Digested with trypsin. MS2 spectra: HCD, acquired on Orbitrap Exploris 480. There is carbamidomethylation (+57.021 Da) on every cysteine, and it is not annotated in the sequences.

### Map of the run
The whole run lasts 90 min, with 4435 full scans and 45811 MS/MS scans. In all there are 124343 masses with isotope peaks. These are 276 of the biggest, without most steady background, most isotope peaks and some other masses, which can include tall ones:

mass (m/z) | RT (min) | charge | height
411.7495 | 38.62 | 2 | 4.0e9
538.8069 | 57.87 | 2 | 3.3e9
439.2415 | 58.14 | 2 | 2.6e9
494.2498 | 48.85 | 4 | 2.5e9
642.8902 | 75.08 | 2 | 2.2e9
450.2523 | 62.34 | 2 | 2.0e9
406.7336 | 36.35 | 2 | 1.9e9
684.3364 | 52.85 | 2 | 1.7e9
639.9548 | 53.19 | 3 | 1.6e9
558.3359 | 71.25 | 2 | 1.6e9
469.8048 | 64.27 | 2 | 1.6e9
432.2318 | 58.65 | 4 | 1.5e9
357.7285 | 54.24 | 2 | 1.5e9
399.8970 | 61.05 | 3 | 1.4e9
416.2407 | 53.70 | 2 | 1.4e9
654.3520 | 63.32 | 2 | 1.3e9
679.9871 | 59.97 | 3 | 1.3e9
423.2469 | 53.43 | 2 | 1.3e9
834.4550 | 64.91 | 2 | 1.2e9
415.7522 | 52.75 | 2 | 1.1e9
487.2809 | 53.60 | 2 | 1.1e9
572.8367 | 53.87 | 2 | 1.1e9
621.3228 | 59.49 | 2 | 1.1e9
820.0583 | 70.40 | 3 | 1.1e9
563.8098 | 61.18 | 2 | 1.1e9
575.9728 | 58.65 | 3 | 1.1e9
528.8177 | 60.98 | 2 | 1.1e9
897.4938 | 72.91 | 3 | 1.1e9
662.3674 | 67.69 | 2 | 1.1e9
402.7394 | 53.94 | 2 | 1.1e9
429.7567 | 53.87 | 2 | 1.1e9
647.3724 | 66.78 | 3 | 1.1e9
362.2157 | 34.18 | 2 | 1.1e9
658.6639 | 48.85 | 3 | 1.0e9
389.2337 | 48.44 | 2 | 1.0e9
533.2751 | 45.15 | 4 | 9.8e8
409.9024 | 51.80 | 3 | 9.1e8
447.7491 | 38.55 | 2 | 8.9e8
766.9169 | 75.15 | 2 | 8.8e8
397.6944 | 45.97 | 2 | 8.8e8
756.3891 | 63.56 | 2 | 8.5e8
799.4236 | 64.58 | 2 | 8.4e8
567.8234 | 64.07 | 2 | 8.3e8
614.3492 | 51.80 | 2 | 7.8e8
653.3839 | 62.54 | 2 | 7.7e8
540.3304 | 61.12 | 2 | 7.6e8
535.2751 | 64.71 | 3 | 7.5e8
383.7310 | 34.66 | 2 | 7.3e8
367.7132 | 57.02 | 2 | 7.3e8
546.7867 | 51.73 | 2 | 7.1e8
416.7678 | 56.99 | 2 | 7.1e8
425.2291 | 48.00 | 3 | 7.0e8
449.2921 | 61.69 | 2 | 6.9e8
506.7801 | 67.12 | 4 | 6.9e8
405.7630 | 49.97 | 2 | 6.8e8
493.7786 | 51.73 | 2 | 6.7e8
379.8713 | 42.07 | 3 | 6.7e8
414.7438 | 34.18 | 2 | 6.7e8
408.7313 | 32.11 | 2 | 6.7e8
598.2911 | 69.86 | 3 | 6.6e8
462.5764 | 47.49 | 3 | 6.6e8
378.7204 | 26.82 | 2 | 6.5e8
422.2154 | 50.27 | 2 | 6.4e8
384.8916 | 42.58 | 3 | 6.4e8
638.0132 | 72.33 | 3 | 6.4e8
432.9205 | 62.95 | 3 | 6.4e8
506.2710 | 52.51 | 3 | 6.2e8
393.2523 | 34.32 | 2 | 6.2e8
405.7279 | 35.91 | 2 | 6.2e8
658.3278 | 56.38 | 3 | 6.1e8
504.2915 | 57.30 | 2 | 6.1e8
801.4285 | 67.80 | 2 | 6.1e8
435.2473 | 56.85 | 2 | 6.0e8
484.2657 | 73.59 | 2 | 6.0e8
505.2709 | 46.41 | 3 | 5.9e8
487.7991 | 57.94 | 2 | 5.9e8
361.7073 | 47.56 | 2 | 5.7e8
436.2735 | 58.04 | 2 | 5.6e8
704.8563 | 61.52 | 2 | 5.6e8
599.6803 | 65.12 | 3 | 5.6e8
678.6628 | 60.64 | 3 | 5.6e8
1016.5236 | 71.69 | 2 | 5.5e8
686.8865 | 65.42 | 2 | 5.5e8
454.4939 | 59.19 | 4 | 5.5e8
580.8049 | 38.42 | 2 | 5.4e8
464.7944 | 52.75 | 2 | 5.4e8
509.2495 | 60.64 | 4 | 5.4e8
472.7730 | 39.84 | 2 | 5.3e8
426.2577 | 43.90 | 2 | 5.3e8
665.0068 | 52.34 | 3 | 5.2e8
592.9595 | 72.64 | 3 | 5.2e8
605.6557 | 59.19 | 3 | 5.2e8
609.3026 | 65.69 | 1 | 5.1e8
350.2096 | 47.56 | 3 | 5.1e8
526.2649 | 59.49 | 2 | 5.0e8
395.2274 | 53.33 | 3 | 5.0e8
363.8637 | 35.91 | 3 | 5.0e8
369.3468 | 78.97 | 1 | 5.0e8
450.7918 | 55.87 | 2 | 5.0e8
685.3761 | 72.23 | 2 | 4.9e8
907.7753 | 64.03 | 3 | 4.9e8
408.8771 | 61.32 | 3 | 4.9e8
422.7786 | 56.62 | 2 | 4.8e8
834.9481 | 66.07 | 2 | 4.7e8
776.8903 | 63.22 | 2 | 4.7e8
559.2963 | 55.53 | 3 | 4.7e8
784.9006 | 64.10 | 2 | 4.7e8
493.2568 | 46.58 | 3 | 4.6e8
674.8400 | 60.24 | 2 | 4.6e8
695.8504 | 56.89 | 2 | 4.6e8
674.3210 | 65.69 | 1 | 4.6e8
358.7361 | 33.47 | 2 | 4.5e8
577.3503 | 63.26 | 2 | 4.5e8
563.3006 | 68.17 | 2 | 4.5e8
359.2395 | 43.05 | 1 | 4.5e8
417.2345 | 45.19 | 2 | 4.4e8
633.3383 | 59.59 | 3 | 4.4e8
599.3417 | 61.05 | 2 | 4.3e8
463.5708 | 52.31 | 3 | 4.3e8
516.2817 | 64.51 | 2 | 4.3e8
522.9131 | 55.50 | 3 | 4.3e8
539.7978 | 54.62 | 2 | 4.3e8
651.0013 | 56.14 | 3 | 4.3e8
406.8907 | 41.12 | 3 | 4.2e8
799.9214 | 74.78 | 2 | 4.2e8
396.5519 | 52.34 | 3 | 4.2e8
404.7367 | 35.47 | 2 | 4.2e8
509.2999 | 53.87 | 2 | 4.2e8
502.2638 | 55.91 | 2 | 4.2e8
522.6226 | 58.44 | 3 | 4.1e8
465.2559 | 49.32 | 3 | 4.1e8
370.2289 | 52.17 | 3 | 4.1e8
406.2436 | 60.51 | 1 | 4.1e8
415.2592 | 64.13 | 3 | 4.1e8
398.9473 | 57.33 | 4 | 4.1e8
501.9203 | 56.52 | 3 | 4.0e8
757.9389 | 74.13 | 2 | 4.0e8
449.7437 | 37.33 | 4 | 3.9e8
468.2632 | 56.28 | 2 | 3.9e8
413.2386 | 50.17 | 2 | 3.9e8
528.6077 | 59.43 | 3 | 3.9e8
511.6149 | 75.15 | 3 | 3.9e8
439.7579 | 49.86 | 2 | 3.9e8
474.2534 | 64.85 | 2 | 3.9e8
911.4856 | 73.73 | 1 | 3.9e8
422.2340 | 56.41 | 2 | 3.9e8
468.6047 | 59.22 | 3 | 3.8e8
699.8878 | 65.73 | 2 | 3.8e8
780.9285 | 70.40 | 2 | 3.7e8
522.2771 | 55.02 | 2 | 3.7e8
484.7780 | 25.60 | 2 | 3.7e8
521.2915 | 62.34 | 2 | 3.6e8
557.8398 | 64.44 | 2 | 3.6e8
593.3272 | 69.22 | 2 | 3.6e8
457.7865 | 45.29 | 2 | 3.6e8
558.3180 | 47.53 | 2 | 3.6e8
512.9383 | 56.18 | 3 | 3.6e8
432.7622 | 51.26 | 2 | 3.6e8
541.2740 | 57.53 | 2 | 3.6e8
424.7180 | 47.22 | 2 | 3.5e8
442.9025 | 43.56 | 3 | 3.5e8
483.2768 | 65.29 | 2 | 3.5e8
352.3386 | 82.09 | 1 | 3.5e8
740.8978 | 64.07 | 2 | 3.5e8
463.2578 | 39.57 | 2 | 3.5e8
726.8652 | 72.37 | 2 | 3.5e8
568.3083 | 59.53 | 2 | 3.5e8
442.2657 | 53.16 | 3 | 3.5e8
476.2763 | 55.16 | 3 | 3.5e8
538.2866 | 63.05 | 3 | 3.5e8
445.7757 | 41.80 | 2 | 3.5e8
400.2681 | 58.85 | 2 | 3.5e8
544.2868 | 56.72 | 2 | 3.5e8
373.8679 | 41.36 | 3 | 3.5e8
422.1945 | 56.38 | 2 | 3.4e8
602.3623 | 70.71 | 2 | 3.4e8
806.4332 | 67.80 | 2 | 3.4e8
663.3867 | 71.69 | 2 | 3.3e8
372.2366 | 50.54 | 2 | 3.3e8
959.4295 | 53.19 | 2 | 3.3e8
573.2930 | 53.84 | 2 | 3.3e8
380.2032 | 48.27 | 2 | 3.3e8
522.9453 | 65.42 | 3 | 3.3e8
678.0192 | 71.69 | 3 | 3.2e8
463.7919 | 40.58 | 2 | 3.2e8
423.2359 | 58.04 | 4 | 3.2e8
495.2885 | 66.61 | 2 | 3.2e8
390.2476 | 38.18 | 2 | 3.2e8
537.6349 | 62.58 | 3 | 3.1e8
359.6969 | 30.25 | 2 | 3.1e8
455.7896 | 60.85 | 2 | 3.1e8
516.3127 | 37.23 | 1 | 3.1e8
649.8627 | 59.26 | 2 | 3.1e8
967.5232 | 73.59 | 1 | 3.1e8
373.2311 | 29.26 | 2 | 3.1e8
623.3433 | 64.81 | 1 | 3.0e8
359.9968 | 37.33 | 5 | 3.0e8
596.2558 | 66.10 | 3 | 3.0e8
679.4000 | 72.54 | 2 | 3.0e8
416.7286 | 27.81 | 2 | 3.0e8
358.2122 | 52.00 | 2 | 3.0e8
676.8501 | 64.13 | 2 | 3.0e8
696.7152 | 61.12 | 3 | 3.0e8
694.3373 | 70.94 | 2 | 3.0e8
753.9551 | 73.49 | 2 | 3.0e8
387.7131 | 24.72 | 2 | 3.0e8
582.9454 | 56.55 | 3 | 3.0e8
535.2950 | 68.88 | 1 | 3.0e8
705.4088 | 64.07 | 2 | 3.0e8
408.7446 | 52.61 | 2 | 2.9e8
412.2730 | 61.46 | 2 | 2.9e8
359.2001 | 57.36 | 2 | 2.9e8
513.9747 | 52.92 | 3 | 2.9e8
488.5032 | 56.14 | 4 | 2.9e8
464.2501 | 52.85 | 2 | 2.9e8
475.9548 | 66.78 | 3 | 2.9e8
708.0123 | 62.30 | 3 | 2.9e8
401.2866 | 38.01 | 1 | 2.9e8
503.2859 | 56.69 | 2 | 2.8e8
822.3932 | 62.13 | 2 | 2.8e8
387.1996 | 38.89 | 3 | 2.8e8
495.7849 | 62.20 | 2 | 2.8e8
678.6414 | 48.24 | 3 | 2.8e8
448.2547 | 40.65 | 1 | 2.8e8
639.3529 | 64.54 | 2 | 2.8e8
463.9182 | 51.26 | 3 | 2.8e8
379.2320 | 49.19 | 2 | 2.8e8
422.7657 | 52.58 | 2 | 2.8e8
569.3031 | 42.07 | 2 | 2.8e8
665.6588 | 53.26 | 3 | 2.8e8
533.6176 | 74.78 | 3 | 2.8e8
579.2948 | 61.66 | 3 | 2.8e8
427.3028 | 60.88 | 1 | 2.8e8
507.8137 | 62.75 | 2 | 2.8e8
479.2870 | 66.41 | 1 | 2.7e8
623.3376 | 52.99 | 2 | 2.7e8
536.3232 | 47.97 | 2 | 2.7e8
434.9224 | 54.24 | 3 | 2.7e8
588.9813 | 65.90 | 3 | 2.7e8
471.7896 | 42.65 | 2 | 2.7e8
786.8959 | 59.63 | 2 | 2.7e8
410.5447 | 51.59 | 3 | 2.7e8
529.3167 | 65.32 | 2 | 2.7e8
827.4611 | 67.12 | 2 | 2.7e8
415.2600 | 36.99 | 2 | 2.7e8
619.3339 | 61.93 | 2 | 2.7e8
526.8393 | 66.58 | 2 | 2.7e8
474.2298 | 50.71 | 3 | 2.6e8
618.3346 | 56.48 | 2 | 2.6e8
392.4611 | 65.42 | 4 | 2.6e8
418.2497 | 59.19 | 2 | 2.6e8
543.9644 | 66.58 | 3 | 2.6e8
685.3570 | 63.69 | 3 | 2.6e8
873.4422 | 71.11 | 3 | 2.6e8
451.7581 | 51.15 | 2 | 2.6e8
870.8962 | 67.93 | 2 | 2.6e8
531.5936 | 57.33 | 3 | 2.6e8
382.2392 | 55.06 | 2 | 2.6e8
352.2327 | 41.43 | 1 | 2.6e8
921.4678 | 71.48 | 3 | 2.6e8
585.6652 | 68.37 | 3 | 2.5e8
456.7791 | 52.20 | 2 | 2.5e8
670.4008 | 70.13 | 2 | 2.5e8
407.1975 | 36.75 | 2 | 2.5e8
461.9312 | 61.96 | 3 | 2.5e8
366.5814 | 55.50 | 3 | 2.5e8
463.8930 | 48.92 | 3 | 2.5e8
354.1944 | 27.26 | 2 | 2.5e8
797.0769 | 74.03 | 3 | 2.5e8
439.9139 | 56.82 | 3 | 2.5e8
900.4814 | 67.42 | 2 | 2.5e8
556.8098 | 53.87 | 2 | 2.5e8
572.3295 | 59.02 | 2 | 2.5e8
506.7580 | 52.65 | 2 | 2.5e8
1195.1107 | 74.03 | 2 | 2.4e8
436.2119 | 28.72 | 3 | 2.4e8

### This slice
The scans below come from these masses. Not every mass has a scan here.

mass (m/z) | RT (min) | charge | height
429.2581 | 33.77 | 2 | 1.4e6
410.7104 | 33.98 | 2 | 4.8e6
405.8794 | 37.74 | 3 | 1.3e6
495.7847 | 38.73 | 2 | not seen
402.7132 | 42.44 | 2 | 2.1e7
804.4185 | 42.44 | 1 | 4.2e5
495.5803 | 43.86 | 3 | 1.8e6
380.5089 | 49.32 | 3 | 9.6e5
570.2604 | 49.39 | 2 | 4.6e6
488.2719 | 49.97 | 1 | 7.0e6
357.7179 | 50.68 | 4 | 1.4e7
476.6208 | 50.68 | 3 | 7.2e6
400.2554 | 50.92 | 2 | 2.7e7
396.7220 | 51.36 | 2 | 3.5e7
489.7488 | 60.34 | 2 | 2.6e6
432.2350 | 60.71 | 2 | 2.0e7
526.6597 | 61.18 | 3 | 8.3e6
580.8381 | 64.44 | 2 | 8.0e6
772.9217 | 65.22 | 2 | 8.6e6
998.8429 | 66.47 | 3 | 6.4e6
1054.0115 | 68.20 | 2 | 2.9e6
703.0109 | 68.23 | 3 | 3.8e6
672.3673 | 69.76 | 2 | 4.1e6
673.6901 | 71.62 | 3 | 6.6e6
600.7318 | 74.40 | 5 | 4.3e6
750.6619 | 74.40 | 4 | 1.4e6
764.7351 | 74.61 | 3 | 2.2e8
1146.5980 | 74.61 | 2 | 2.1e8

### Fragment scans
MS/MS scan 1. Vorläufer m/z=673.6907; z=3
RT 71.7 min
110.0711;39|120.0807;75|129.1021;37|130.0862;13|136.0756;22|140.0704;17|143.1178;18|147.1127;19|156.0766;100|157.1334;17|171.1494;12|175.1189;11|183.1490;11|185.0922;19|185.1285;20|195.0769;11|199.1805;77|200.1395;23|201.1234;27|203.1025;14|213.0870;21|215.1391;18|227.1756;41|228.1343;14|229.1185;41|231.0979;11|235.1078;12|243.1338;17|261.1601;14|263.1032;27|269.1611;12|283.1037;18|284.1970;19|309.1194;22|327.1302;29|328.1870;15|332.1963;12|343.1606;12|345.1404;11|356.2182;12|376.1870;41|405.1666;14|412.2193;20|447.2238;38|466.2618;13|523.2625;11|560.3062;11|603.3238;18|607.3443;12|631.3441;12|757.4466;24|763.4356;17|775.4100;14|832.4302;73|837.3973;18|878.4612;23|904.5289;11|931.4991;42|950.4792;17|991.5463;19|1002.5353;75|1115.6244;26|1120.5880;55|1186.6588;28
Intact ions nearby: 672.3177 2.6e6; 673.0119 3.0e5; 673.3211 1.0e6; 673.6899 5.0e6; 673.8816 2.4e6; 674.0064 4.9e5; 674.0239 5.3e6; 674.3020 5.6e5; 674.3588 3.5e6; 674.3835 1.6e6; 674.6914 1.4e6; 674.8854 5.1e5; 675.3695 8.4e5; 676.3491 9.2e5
Assignments:
  147.1127 y1
  466.2618 y4
  603.3238 y5
  775.4100 y7
  832.4302 y8
  931.4991 y9
  1002.5353 y10
  1115.6244 y11
  1186.6588 y12
  231.0979 b2
  345.1404 b3
  129.1021 y1-H2O
  130.0862 y1-NH3
  213.0870 b2-H2O
  327.1302 b3-H2O
  203.1025 a2
  228.1343 int. AVG
  284.1970 int. IAV
  332.1963 int. FLA
  343.1606 int. NID
  376.1870 int. IDF
  447.2238 int. DFLA
  110.0711 imm. H
  120.0807 imm. F
  136.0756 imm. Y
Suggested sequence: ETNIDFLAIAVGTAHGVYK
ID confidence: almost certain, 99%

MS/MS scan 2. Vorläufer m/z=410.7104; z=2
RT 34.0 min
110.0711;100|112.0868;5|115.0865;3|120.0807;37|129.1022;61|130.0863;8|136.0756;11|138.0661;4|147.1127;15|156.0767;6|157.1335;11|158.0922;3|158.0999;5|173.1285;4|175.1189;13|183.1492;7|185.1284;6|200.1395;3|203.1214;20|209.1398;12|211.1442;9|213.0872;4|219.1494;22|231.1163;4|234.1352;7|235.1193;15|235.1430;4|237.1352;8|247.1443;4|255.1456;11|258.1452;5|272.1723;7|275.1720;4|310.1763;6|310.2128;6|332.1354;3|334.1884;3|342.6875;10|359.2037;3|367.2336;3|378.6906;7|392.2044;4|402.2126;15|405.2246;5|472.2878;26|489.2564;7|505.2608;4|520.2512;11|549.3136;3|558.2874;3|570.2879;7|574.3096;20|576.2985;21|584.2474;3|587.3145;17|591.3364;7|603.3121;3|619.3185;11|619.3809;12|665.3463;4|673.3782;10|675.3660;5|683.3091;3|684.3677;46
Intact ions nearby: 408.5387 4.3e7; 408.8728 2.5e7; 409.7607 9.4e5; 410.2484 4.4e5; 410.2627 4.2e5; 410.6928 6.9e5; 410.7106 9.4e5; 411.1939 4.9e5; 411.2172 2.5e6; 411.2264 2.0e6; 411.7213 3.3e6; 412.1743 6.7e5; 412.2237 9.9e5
Assignments:
  156.0767 y1
  255.1456 y2
  392.2044 y3
  489.2564 y4
  185.1284 b2
  665.3463 b6
  138.0661 y1-H2O
  237.1352 y2-H2O
  157.1335 a2
  334.1884 int. PHV
  110.0711 imm. H
Suggested sequence: ALM(+15.99)PHVH
ID confidence: more likely than not, 70%
Not ruled out: anything else (less likely, 30%)

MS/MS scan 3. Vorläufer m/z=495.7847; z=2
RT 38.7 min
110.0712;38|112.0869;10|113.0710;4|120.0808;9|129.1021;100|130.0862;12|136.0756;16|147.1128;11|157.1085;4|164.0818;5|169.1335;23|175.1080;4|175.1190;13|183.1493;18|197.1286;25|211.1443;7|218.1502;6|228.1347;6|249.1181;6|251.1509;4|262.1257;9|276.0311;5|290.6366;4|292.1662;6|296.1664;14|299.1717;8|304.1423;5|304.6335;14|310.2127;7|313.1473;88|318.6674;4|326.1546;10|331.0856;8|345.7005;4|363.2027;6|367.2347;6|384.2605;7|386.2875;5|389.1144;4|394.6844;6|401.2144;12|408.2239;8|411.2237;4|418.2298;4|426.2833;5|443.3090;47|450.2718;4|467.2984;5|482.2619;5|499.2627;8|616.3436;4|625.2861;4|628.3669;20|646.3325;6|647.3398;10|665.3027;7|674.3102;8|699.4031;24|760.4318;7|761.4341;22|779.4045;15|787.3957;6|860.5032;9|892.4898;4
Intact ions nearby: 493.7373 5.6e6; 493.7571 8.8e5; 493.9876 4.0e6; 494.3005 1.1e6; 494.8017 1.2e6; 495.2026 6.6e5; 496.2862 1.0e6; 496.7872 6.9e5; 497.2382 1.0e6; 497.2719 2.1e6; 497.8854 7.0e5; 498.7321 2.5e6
Assignments:
  147.1128 y1
  218.1502 y2
  418.2298 y4
  628.3669 y6
  699.4031 y7
  292.1662 b2
  363.2027 b3
  129.1021 y1-H2O
  130.0862 y1-NH3
  136.0756 imm. Y
Suggested sequence: YKAPLAEAK
ID confidence: highly likely, 90%

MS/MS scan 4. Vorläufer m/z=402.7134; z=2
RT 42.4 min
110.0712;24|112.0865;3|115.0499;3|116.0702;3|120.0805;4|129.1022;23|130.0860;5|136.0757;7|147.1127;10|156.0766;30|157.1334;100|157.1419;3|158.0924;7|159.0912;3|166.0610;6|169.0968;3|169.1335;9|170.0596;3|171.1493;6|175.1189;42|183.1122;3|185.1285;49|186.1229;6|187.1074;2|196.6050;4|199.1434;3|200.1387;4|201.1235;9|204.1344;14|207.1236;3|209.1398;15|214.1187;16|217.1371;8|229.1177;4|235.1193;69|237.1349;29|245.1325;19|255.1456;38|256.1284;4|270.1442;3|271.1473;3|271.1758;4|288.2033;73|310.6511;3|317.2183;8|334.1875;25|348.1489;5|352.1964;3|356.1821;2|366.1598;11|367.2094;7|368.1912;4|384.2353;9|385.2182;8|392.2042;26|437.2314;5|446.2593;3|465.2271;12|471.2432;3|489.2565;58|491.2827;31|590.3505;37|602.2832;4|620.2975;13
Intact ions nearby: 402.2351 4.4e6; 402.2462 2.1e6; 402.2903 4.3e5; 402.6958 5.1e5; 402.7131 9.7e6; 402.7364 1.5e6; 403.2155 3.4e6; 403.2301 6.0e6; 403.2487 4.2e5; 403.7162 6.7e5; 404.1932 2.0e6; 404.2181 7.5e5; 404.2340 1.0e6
Assignments:
  156.0766 y1
  255.1456 y2
  392.2042 y3
  489.2565 y4
  245.1325 y4++
  620.2975 y5
  310.6511 y5++
  185.1285 b2
  237.1349 y2-H2O
  471.2432 y4-H2O
  157.1334 a2
  334.1875 int. PHV
  366.1598 int. MPH
  465.2271 int. MPHV
  110.0712 imm. H
Suggested sequence: ALMPHVH
ID confidence: almost certain, 98%

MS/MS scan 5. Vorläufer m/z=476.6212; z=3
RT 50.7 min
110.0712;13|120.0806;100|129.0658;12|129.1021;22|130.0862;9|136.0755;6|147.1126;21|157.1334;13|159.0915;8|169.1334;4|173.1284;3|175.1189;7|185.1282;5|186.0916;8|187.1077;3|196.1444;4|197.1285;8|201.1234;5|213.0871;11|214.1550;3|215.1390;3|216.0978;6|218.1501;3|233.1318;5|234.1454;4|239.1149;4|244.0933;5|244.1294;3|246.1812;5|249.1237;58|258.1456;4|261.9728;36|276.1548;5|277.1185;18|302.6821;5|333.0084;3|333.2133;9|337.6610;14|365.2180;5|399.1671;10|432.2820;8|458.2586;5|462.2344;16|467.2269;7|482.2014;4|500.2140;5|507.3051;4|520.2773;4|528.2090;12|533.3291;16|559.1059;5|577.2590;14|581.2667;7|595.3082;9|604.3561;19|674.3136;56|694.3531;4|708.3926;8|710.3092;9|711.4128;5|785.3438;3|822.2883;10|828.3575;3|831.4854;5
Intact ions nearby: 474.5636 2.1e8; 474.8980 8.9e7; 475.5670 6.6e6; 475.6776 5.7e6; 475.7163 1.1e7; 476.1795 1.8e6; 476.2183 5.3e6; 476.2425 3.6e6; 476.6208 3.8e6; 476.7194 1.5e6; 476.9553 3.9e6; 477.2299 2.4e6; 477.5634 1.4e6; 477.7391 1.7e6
Assignments:
  147.1126 y1
  507.3051 y4
  604.3561 y5
  302.6821 y5++
  831.4854 y7
  185.1282 b2
  711.4128 b7
  129.1021 y1-H2O
  130.0862 y1-NH3
  157.1334 a2
  120.0806 imm. F
Suggested sequence: ALANKVNIPGFRK
ID confidence: almost certain, 99%

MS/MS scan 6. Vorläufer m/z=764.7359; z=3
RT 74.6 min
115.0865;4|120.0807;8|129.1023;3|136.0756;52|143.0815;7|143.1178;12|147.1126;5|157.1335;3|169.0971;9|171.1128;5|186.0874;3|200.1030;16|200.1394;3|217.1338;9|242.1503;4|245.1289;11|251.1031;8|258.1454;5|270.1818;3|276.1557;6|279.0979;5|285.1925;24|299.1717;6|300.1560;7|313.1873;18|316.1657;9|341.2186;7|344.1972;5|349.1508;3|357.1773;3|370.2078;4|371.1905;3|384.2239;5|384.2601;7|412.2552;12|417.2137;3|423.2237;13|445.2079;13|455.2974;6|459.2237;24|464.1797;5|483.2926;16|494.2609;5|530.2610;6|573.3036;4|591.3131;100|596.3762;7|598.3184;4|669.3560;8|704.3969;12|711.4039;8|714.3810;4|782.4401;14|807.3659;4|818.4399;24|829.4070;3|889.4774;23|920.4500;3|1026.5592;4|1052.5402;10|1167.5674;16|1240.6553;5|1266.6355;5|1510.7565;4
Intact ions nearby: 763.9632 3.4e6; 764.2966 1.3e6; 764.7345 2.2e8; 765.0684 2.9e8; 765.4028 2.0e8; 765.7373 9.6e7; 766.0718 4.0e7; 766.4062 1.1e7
Assignments:
  147.1126 y1
  276.1557 y2
  423.2237 y3
  494.2609 y4
  591.3131 y5
  704.3969 y6
  818.4399 y7
  889.4774 y8
  1052.5402 y9
  1167.5674 y10
  1266.6355 y11
  1510.7565 y13
  143.0815 b2
  200.1030 b3
  313.1873 b4
  412.2552 b5
  483.2926 b6
  596.3762 b7
  711.4039 b8
  782.4401 b9
  1026.5592 b11
  1240.6553 b13
  129.1023 y1-H2O
  258.1454 y2-H2O
  573.3036 y5-H2O
  115.0865 a2
  285.1925 a4
  384.2601 a5
  455.2974 a6
  143.1178 int. GI-CO
  169.0971 int. AP
  171.1128 int. GI
  186.0874 int. AN
  217.1338 int. PF-CO
  242.1503 int. AGI
  245.1289 int. PF
  251.1031 int. DY-CO
  270.1818 int. GIV
  279.0979 int. DY
  299.1717 int. ANI
  300.1560 int. AID
  316.1657 int. APF
  341.2186 int. AGIV
  344.1972 int. PFV
  349.1508 int. YAN
  371.1905 int. AIDA
  445.2079 int. PAFE
  459.2237 int. PFVD
  464.1797 int. DYAN
  120.0807 imm. F
  136.0756 imm. Y
Suggested sequence: AAGIVAIDAPFVDYANIPAFEK
ID confidence: almost certain, 99%

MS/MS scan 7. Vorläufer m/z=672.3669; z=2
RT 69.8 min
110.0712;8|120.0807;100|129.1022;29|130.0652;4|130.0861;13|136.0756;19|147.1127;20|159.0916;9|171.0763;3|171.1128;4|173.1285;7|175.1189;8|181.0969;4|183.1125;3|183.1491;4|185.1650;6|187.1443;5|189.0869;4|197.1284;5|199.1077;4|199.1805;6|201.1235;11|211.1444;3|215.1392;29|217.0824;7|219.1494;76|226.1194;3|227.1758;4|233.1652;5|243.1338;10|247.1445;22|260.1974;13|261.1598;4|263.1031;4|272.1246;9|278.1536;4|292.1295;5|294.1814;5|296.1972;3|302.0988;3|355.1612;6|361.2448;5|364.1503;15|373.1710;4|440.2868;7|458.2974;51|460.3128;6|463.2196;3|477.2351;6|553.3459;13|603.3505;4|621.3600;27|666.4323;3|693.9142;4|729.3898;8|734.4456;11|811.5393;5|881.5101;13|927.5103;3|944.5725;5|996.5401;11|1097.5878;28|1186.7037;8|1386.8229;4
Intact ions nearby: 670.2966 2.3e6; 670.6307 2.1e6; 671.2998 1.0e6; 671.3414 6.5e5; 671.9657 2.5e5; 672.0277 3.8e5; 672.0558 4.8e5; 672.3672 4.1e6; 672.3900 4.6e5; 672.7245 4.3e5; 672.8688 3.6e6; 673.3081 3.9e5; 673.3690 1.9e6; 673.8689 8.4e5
Assignments:
  147.1127 y1
  260.1974 y2
  361.2448 y3
  458.2974 y4
  621.3600 y5
  734.4456 y6
  881.5101 y7
  996.5401 y8
  1097.5878 y9
  247.1445 b2
  463.2196 b4
  129.1022 y1-H2O
  130.0861 y1-NH3
  440.2868 y4-H2O
  603.3505 y5-H2O
  219.1494 a2
  171.1128 int. PT-CO
  173.1285 int. VT-CO
  181.0969 int. PT-H2O
  183.1125 int. VT-H2O
  187.1443 int. TL-CO
  189.0869 int. TD-CO
  197.1284 int. TL-H2O
  199.1077 int. PT
  201.1235 int. VT
  215.1392 int. TL
  217.0824 int. TD
  233.1652 int. FI-CO
  261.1598 int. FI
  263.1031 int. DF
  364.1503 int. TDF
  477.2351 int. TDFI
  120.0807 imm. F
  136.0756 imm. Y
Suggested sequence: FVTDFIYPTLK
ID confidence: almost certain, 99%

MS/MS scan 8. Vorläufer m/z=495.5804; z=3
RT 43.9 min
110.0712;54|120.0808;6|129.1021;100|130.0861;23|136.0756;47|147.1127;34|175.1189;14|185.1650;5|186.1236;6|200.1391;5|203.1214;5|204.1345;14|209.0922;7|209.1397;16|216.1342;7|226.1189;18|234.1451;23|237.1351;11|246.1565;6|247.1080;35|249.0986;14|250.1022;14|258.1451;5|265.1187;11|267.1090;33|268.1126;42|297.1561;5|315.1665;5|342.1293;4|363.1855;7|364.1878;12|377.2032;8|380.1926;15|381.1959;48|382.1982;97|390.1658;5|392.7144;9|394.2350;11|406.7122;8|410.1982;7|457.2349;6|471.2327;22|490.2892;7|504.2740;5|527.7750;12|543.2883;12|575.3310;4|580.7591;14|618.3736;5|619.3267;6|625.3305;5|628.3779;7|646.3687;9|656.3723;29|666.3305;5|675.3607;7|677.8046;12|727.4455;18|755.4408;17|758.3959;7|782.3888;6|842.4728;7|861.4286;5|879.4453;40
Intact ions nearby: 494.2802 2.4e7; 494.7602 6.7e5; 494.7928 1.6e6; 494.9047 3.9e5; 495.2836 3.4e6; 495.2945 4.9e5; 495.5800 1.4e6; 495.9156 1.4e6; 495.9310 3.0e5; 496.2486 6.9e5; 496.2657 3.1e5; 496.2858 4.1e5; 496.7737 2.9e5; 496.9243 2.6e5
Assignments:
  147.1127 y1
  377.2032 y3
  490.2892 y4
  619.3267 y5
  782.3888 y6
  879.4453 y7
  504.2740 y8++
  129.1021 y1-H2O
  130.0861 y1-NH3
  258.1451 y2-H2O
  237.1351 y4-NH3++
  861.4286 y7-H2O
  265.1187 a2
  136.0756 imm. Y
Suggested sequence: EYANKPYELTEK
ID confidence: almost certain, 99%

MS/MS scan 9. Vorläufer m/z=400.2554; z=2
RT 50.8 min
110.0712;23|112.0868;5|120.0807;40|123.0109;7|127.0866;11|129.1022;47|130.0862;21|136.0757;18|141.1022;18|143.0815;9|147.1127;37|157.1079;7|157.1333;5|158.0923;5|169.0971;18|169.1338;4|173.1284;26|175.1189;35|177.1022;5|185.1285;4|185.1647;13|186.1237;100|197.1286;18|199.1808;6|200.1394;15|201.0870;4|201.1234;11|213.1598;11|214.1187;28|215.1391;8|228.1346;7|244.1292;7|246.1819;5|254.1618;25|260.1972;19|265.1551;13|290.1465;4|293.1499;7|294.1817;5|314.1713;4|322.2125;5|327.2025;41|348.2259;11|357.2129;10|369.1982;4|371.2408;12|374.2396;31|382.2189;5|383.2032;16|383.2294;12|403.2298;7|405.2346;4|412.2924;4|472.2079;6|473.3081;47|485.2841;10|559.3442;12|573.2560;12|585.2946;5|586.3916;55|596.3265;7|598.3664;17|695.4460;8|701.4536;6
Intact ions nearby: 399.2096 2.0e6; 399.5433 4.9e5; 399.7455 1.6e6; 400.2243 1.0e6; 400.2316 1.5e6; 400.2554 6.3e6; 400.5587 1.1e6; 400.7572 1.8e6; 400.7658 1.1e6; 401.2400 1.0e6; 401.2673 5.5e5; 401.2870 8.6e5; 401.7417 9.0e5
Assignments:
  147.1127 y1
  260.1972 y2
  374.2396 y3
  473.3081 y4
  586.3916 y5
  214.1187 b2
  327.2025 b3
  129.1022 y1-H2O
  130.0862 y1-NH3
  357.2129 y3-NH3
  186.1237 a2
Suggested sequence: NVIVNLK
ID confidence: highly likely, 85%
Not ruled out: anything else (less likely, 15%)

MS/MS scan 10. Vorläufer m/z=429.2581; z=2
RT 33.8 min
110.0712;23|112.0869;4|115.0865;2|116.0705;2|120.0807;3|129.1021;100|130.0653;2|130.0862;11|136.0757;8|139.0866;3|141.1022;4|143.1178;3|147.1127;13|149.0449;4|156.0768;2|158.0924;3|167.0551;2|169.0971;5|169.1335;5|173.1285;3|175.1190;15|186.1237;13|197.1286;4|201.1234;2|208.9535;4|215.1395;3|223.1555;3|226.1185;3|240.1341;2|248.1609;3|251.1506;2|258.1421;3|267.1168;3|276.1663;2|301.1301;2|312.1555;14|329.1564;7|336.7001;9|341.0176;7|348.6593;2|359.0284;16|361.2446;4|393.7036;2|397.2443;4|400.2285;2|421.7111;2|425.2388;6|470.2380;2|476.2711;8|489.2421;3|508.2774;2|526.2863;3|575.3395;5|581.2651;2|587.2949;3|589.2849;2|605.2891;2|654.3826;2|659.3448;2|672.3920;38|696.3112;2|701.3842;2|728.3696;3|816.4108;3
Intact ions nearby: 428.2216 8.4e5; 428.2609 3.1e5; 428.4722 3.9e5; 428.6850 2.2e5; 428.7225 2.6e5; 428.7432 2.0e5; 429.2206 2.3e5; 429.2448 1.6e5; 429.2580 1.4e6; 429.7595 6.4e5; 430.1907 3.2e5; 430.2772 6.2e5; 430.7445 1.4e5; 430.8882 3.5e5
Assignments:
  147.1127 y1
  248.1609 y2
  361.2446 y3
  476.2711 y4
  575.3395 y5
  672.3920 y6
  336.7001 y6++
  186.1237 b2
  129.1021 y1-H2O
  130.0862 y1-NH3
  654.3826 y6-H2O
  169.0971 b2-NH3
  240.1341 b5-H2O++
  312.1555 int. PVD
  425.2388 int. PVDL
  526.2863 int. PVDLT
Suggested sequence: GKPVDLTK
ID confidence: almost certain, 99%

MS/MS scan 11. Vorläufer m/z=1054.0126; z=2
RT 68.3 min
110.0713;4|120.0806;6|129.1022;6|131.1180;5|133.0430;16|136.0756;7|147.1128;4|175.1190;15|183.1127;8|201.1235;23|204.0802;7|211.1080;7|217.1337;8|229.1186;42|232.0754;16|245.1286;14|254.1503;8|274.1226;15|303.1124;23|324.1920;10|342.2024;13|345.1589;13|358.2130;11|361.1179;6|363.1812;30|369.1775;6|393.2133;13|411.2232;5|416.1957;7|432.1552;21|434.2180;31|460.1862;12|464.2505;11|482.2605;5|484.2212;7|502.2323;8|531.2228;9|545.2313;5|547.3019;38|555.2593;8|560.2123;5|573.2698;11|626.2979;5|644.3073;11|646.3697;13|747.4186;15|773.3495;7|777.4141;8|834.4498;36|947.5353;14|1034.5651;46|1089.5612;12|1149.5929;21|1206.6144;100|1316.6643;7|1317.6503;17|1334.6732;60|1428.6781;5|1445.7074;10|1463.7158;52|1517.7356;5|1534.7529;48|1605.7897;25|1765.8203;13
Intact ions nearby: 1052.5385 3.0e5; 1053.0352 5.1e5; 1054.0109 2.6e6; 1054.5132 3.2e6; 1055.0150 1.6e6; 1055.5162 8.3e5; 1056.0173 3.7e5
Assignments:
  175.1190 y1
  363.1812 y3
  434.2180 y4
  547.3019 y5
  646.3697 y6
  747.4186 y7
  834.4498 y8
  947.5353 y9
  1034.5651 y10
  1149.5929 y11
  1206.6144 y12
  1334.6732 y13
  1463.7158 y14
  1534.7529 y15
  1605.7897 y16
  1765.8203 y17
  229.1186 b2
  342.2024 b3
  502.2323 b4
  573.2698 b5
  644.3073 b6
  773.3495 b7
  1316.6643 y13-H2O
  1317.6503 y13-NH3
  1445.7074 y14-H2O
  1517.7356 y15-NH3
  211.1080 b2-H2O
  324.1920 b3-H2O
  484.2212 b4-H2O
  555.2593 b5-H2O
  626.2979 b6-H2O
  201.1235 a2
  204.0802 int. CA-CO
  232.0754 int. CA
  274.1226 int. IC
  303.1124 int. CAA
  345.1589 int. ICA
  416.1957 int. ICAA
  432.1552 int. CAAE
  133.0430 imm. C(cam)
Suggested sequence: EVICAAEQGDSLSTVLAGMR
ID confidence: almost certain, 99%

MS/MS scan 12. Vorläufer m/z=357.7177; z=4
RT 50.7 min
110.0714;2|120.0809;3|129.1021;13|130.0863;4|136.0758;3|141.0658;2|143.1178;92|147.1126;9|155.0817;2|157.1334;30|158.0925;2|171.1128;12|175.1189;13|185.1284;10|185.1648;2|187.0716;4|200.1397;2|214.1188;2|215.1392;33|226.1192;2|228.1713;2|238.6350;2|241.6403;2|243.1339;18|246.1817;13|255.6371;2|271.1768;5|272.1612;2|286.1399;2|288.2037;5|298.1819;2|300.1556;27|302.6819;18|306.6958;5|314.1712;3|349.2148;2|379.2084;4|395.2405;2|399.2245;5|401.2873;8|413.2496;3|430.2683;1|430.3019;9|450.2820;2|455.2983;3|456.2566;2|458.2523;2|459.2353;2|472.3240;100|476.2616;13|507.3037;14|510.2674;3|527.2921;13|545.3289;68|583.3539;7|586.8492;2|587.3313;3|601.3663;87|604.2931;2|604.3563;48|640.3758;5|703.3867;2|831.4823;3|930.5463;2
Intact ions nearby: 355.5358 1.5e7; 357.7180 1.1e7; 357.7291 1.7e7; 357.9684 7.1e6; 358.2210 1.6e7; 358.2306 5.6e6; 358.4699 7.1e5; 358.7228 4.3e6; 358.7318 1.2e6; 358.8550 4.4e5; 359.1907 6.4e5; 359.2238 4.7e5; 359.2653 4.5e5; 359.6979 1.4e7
The same neutral mass as scan 5, in a different charge state and at about the same time. Shared peaks include scan 5's b2, y1, y4, y5, y5++ and y7.
Assignments:
  147.1126 y1
  450.2820 y3
  507.3037 y4
  604.3563 y5
  302.6819 y5++
  831.4823 y7
  930.5463 y8
  586.8492 y10++
  185.1284 b2
  129.1021 y1-H2O
  130.0863 y1-NH3
  587.3313 y5-NH3
  157.1334 a2
  228.1713 a3
  120.0809 imm. F
Suggested sequence: ALANKVNIPGFRK
ID confidence: almost certain, 99%

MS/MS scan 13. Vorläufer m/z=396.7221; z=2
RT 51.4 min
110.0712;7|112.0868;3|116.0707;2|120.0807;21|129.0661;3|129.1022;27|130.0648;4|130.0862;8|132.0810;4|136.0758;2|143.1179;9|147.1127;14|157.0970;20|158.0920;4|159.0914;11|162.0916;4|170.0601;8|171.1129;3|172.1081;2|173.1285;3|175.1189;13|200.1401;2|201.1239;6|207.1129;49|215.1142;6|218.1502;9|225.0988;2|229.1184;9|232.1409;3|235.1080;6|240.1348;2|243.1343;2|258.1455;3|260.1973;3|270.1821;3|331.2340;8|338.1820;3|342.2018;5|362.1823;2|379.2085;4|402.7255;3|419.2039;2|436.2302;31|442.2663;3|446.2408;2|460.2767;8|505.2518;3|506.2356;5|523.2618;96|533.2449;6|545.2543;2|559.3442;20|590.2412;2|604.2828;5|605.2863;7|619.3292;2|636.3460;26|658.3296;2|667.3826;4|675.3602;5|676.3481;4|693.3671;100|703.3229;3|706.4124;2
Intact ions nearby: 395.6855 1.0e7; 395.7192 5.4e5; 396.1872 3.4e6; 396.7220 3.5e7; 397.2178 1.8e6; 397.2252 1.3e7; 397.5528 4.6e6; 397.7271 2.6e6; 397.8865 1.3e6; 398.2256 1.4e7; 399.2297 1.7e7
Assignments:
  175.1189 y1
  232.1409 y2
  379.2085 y3
  436.2302 y4
  523.2618 y5
  636.3460 y6
  693.3671 y7
  157.0970 b2
  270.1821 b3
  158.0920 y1-NH3
  215.1142 y2-NH3
  362.1823 y3-NH3
  419.2039 y4-NH3
  505.2518 y5-H2O
  506.2356 y5-NH3
  675.3602 y7-H2O
  338.1820 y7-H2O++
  129.1022 a2
  143.1179 int. GL-CO
  171.1129 int. GL
  173.1285 int. LS-CO
  201.1239 int. LS
  240.1348 int. GLS-H2O
  258.1455 int. GLS
  112.0868 imm. R-NH3
  120.0807 imm. F
Suggested sequence: VGLSGFGR
ID confidence: almost certain, 99%

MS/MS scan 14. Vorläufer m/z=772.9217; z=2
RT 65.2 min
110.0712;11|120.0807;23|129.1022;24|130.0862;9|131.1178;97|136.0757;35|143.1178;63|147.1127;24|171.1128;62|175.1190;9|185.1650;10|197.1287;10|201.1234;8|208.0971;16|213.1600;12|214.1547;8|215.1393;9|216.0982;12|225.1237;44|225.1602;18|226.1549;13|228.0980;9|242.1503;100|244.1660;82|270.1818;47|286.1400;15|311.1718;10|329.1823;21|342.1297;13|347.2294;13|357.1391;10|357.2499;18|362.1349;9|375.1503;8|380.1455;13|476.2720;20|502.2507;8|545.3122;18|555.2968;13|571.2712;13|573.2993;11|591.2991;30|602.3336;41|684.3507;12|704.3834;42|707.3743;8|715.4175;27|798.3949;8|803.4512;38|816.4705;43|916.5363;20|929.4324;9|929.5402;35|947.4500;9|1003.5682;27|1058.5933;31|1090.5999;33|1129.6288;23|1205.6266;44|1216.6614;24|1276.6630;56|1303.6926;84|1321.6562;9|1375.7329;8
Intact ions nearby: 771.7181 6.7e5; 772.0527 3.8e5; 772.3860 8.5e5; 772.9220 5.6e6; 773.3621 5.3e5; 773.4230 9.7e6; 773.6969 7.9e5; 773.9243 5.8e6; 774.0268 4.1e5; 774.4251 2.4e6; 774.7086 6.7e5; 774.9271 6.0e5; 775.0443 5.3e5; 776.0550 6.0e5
Assignments:
  147.1127 y1
  244.1660 y2
  357.2499 y3
  545.3122 y5
  602.3336 y6
  715.4175 y7
  816.4705 y8
  1058.5933 y10
  1129.6288 y11
  1216.6614 y12
  1303.6926 y13
  242.1503 b2
  329.1823 b3
  129.1022 y1-H2O
  130.0862 y1-NH3
  226.1549 y2-H2O
  707.3743 y14-H2O++
  225.1237 b2-NH3
  311.1718 b3-H2O
  214.1547 a2
  375.1503 int. SSAE
Suggested sequence: LQSSAELTLGGMLPK
ID confidence: almost certain, 99%
Likely interfering peptide: GLVADSSLVIDESLK [z=2] - b2 171.1128, b3 270.1818, y3 347.2294, y4 476.2720, y5 591.2991, y6 704.3834, y7 803.4512, y8 916.5363, y9 1003.5682, y10 1090.5999, y11 1205.6266, y12 1276.6630, y13 1375.7329

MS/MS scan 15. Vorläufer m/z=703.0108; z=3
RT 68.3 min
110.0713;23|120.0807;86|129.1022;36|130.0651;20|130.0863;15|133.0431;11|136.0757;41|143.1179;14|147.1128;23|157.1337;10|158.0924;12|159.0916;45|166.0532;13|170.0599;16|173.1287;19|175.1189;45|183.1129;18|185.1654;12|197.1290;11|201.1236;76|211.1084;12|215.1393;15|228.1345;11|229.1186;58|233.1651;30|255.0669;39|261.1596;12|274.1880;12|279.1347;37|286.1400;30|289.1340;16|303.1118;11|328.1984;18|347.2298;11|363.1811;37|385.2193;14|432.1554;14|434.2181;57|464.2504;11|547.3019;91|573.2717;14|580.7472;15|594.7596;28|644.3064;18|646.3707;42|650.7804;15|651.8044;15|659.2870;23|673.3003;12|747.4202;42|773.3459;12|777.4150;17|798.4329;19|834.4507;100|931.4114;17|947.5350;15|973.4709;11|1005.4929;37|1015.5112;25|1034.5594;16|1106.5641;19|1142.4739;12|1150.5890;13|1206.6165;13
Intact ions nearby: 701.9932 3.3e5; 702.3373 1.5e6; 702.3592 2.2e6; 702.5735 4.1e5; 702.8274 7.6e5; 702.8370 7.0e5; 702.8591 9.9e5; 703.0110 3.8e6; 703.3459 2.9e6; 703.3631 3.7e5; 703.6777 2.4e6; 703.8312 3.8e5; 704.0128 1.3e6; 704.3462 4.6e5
The same neutral mass as scan 11, in a different charge state and at about the same time. Recurring here: that scan's y4, y5, y6, y7, y8, y9, y10 and y12.
Assignments:
  175.1189 y1
  363.1811 y3
  434.2181 y4
  547.3019 y5
  646.3707 y6
  747.4202 y7
  834.4507 y8
  947.5350 y9
  1034.5594 y10
  1206.6165 y12
  229.1186 b2
  573.2717 b5
  644.3064 b6
  773.3459 b7
  158.0924 y1-NH3
  289.1340 y2-NH3
  211.1084 b2-H2O
  1142.4739 b11-H2O
  201.1236 a2
  303.1118 int. CAA
  432.1554 int. CAAE
  133.0431 imm. C(cam)
Suggested sequence: EVICAAEQGDSLSTVLAGMR
ID confidence: almost certain, 99%

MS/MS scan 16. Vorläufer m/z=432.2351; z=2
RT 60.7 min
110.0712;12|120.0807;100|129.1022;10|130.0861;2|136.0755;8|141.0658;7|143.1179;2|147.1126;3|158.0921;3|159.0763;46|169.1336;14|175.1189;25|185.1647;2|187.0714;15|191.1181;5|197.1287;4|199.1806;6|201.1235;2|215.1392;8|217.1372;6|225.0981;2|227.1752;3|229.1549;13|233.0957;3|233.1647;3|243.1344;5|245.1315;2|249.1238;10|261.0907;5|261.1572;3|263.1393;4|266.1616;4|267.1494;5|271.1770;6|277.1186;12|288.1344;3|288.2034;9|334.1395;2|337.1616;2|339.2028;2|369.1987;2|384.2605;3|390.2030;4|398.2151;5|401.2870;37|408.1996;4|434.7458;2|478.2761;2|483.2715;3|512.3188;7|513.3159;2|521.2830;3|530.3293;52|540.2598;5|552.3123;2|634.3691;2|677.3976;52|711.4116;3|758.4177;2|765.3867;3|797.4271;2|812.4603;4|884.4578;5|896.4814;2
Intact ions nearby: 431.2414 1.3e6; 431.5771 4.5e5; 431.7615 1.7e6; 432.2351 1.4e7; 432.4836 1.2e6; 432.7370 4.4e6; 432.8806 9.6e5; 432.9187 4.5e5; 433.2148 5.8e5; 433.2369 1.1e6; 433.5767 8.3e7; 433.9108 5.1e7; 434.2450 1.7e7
Assignments:
  175.1189 y1
  288.2034 y2
  401.2870 y3
  530.3293 y4
  677.3976 y5
  339.2028 y5++
  187.0714 b2
  334.1395 b3
  158.0921 y1-NH3
  271.1770 y2-NH3
  384.2605 y3-NH3
  512.3188 y4-H2O
  159.0763 a2
  199.1806 int. LI-CO
  215.1392 int. EL-CO
  227.1752 int. LI
  243.1344 int. EL
  249.1238 int. FE-CO
  277.1186 int. FE
  390.2030 int. FEL
  120.0807 imm. F
Suggested sequence: DAFELIR
ID confidence: almost certain, 98%

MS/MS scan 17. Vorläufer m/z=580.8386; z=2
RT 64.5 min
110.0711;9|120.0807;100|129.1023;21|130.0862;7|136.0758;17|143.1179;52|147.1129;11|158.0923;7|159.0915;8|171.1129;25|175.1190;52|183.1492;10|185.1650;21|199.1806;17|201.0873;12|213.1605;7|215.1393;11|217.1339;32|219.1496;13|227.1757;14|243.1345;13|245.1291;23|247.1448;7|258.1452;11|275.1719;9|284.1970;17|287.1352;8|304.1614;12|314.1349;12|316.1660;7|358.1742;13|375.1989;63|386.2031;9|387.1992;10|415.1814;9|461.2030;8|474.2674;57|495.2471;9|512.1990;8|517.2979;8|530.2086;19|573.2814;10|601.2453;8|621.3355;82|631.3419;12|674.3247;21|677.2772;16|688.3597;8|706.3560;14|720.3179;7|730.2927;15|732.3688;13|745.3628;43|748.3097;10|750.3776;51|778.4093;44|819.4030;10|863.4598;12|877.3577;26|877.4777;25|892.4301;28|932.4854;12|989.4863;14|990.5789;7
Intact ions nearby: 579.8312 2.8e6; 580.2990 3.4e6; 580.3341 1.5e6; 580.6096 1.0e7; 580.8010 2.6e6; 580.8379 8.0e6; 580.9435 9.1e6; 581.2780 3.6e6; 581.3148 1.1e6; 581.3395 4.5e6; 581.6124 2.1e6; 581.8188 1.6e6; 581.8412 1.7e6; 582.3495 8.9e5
Assignments:
  147.1129 y1
  275.1719 y2
  517.2979 y4
  631.3419 y5
  778.4093 y6
  877.4777 y7
  171.1129 b2
  284.1970 b3
  129.1023 y1-H2O
  130.0862 y1-NH3
  258.1452 y2-NH3
  386.2031 y3-H2O
  143.1179 a2
  120.0807 imm. F
Suggested sequence: GIIVFNLEQK
ID confidence: almost certain, 99%
Likely interfering peptide: FPTDTDAELEFVAER [z=3] - y1 175.1190, b2 245.1291, y2 304.1614, y3 375.1989, b4 461.2030, y4 474.2674, y5 621.3355, b6 677.2772, b7 748.3097, y6 750.3776, y7 863.4598, b8 877.3577

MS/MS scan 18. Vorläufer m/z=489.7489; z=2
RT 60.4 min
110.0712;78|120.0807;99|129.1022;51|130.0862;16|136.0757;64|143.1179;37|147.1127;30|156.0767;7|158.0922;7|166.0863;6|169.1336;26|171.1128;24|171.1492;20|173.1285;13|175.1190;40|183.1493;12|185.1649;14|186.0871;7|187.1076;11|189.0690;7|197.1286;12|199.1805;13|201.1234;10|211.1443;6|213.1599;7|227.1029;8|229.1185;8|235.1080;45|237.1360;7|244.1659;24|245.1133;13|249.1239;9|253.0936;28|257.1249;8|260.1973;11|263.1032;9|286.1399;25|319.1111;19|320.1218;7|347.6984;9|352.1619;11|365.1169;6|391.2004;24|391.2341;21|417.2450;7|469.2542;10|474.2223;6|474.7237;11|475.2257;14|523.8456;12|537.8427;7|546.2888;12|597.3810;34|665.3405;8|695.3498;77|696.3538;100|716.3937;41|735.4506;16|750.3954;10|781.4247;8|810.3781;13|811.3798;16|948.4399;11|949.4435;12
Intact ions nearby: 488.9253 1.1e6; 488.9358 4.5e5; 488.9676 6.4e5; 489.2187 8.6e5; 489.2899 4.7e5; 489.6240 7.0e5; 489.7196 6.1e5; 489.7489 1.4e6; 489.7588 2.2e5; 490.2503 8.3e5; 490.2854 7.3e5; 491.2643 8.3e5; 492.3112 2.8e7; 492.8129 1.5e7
Assignments:
  175.1190 y1
  417.2450 y3
  546.2888 y4
  716.3937 y6
  263.1032 b2
  320.1218 b3
  158.0922 y1-NH3
  235.1080 a2
  120.0807 imm. F
Suggested sequence: DFGLELER
ID confidence: more likely than not, 75%
Not ruled out: anything else (less likely, 25%)

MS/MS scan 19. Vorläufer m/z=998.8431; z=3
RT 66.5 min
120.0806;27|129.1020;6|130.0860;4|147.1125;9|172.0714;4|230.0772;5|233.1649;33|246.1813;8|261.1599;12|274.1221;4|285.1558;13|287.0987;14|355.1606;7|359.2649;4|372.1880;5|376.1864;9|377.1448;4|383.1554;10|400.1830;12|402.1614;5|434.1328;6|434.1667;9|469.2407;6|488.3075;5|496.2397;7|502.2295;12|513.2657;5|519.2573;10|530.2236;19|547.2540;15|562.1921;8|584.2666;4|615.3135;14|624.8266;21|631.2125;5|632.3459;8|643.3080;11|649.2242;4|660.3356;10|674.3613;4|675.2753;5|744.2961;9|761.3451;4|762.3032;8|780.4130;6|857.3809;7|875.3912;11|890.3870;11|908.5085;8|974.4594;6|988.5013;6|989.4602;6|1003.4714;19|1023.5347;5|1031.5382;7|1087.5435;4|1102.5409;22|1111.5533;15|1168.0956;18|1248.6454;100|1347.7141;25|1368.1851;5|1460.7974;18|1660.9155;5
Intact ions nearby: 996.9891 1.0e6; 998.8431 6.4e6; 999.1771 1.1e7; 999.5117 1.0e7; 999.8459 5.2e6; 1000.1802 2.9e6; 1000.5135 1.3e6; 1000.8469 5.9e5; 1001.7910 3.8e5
Assignments:
  147.1125 y1
  246.1813 y2
  488.3075 y4
  780.4130 y6
  908.5085 y7
  1023.5347 y8
  1248.6454 y10
  624.8266 y10++
  1347.7141 y11
  674.3613 y11++
  1460.7974 y12
  1660.9155 y14
  1031.5382 y18++
  1111.5533 y19++
  1168.0956 y20++
  261.1599 b2
  376.1864 b3
  547.2540 b5
  660.3356 b6
  129.1020 y1-H2O
  130.0860 y1-NH3
  1102.5409 y19-H2O++
  530.2236 b5-NH3
  643.3080 b6-NH3
  233.1649 a2
  519.2573 a5
  172.0714 int. NG
  230.0772 int. DN
  274.1221 int. IC
  285.1558 int. NGI
  287.0987 int. DNG
  372.1880 int. QDK
  377.1448 int. FDN
  400.1830 int. DNGI
  402.1614 int. SGEQ
  434.1328 int. CSGE
  434.1667 int. FDNG
  469.2407 int. PQDK
  761.3451 int. PQDKYE
  120.0806 imm. F
Suggested sequence: IFDNGIICSGEQSIIVPQDKYEE(+14.02)VVK
ID confidence: more likely than not, 80%
Not ruled out: anything else (less likely, 20%)

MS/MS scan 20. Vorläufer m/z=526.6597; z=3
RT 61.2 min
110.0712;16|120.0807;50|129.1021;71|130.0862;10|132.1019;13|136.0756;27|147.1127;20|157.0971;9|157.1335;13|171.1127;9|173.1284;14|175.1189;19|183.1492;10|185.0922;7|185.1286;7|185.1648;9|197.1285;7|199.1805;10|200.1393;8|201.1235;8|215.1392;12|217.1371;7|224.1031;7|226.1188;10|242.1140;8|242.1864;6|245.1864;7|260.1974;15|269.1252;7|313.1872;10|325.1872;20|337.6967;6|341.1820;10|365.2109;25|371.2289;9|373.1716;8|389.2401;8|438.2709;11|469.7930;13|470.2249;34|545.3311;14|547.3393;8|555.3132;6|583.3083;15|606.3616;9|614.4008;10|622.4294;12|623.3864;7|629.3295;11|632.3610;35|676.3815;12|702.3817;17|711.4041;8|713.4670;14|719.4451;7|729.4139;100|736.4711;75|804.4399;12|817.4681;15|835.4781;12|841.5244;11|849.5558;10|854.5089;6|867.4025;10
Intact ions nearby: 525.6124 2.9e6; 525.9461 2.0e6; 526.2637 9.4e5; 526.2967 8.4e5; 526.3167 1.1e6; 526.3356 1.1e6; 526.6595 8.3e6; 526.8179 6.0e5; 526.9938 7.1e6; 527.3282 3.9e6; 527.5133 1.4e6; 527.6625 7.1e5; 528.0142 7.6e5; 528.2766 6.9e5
Assignments:
  147.1127 y1
  260.1974 y2
  389.2401 y3
  545.3311 y5
  632.3610 y6
  729.4139 y7
  365.2109 y7++
  171.1127 b2
  622.4294 b6
  736.4711 b7
  849.5558 b8
  129.1021 y1-H2O
  130.0862 y1-NH3
  242.1864 y2-H2O
  371.2289 y3-H2O
  711.4041 y7-H2O
  719.4451 b7-NH3
  224.1031 int. PSG-H2O
  242.1140 int. PSG
  325.1872 int. PIN
  341.1820 int. PSGV
  373.1716 int. SGVE
  470.2249 int. PSGVE
  583.3083 int. PSGVEI
Suggested sequence: IGLKPINIPSGVEIK
ID confidence: almost certain, 99%
Likely interfering peptide: LPQVLINVR [z=2] - y1 175.1189, b4 438.2709, y5 614.4008, y6 713.4670, y7 841.5244

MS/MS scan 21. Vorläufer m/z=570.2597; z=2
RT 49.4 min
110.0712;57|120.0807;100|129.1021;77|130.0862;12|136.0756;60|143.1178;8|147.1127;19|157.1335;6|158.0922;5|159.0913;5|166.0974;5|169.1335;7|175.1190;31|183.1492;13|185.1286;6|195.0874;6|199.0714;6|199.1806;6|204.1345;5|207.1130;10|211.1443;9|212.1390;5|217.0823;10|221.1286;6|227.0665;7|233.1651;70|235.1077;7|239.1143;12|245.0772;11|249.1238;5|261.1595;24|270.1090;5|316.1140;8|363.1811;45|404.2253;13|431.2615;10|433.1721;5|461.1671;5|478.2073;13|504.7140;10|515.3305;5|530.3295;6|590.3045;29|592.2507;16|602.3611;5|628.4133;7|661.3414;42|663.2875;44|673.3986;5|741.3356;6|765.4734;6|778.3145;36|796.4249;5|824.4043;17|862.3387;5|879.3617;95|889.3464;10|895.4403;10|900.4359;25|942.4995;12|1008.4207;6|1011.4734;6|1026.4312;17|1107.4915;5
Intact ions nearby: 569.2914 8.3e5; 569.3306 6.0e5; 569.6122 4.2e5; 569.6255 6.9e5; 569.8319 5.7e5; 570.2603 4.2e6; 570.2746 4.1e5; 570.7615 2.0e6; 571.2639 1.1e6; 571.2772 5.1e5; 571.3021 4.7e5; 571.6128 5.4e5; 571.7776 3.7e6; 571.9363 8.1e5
Assignments:
  175.1190 y1
  404.2253 y3
  590.3045 y4
  661.3414 y5
  824.4043 y6
  895.4403 y7
  245.0772 b2
  316.1140 b3
  158.0922 y1-NH3
  227.0665 b2-H2O
  461.1671 b4-H2O
  217.0823 a2
  136.0756 imm. Y
  159.0913 imm. W
Suggested sequence: EDAYAWTQR
ID confidence: almost certain, 99%

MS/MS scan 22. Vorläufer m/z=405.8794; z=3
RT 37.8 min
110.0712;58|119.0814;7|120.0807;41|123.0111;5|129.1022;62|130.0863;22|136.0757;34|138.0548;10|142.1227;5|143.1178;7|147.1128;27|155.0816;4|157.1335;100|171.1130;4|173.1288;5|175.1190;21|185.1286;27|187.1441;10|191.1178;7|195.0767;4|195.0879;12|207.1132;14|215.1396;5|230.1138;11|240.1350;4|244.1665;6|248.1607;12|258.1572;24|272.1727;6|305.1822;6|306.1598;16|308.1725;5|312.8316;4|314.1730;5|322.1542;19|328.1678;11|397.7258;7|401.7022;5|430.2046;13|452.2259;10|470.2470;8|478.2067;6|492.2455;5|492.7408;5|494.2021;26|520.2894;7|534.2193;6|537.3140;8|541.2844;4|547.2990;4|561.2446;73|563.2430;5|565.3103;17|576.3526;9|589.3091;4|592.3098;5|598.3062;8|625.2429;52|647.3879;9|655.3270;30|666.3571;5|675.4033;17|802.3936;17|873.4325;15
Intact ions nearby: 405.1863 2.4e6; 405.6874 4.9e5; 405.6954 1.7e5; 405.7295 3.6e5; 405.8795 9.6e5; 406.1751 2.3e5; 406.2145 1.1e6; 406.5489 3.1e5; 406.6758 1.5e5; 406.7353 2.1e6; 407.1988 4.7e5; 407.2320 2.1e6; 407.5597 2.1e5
Assignments:
  175.1190 y1
  470.2470 y4
  541.2844 y5
  598.3062 y6
  655.3270 y7
  328.1678 y7++
  802.3936 y8
  401.7022 y8++
  873.4325 y9
  215.1396 b2
  258.1572 y2-H2O
  492.2455 y10-H2O++
  492.7408 y10-NH3++
  187.1441 a2
  110.0712 imm. H
  120.0807 imm. F
Suggested sequence: ITQAFGGAGHTR
ID confidence: almost certain, 99%
Likely interfering peptide: HGLSGLTK [z=2] - y1 147.1128, b2 195.0879, y2 248.1607, b3 308.1725, b5 452.2259, b6 565.3103, b7 666.3571, y7 675.4033

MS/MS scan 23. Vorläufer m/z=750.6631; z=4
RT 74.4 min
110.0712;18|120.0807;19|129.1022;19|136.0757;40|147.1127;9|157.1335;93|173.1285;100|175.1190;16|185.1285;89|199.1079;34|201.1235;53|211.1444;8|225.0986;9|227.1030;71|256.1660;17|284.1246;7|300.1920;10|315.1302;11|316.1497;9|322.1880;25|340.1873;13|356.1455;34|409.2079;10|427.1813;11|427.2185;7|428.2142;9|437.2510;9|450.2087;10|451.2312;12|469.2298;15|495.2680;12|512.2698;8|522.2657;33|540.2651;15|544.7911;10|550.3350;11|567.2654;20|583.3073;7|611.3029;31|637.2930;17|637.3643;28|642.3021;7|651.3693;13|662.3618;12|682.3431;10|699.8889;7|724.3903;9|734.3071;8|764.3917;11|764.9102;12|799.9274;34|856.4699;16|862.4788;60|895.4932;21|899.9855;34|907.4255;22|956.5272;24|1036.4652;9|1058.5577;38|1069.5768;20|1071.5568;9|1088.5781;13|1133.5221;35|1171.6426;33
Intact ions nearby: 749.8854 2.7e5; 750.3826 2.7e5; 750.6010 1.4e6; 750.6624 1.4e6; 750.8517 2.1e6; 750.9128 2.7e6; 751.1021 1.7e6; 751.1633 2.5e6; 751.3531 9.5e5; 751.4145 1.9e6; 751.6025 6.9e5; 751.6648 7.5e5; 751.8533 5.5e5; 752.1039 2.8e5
Assignments:
  147.1127 y1
  495.2680 y4
  651.3693 y5
  895.4932 y7
  1058.5577 y8
  1171.6426 y9
  699.8889 y11++
  799.9274 y13++
  856.4699 y14++
  899.9855 y15++
  956.5272 y16++
  1069.5768 y18++
  201.1235 b2
  300.1920 b3
  550.3350 b5
  637.3643 b6
  862.4788 b8
  1088.5781 b10
  544.7911 b10++
  129.1022 y1-H2O
  1071.5568 b10-NH3
  173.1285 a2
  157.1335 int. LA-CO
  185.1285 int. LA
  199.1079 int. PE-CO
  225.0986 int. HS
  227.1030 int. PE
  315.1302 int. AEN
  340.1873 int. PEL
  427.2185 int. PELS
  428.2142 int. LAEN
  437.2510 int. VIHS
  450.2087 int. HSPQ
  110.0712 imm. H
  136.0757 imm. Y
Suggested sequence: SLVIHSPQPELSLAENILYMLRPNHK
ID confidence: highly likely, 90%

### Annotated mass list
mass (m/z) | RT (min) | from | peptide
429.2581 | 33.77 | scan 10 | GKPVDLTK
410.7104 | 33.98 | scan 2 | ALM(+15.99)PHVH (uncertain)
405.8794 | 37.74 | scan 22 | ITQAFGGAGHTR
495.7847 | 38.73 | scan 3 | YKAPLAEAK
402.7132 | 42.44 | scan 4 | ALMPHVH
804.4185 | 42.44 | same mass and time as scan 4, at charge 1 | ALMPHVH
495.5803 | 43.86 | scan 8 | EYANKPYELTEK
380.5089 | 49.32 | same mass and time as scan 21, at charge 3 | EDAYAWTQR
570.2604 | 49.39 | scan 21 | EDAYAWTQR
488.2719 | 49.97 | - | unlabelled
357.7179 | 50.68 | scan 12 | ALANKVNIPGFRK
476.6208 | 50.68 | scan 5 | ALANKVNIPGFRK
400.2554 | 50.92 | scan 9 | NVIVNLK
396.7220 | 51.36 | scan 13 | VGLSGFGR
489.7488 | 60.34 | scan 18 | DFGLELER (uncertain)
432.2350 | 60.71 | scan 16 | DAFELIR
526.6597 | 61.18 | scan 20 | IGLKPINIPSGVEIK
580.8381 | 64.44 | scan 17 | GIIVFNLEQK
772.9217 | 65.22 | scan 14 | LQSSAELTLGGMLPK
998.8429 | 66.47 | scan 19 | IFDNGIICSGEQSIIVPQDKYEE(+14.02)VVK (uncertain)
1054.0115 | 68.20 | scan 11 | EVICAAEQGDSLSTVLAGMR
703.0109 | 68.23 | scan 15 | EVICAAEQGDSLSTVLAGMR
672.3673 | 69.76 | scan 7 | FVTDFIYPTLK
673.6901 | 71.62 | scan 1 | ETNIDFLAIAVGTAHGVYK
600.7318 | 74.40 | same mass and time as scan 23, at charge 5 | SLVIHSPQPELSLAENILYMLRPNHK
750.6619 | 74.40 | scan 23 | SLVIHSPQPELSLAENILYMLRPNHK
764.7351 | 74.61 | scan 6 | AAGIVAIDAPFVDYANIPAFEK
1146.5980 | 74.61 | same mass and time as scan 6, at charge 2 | AAGIVAIDAPFVDYANIPAFEK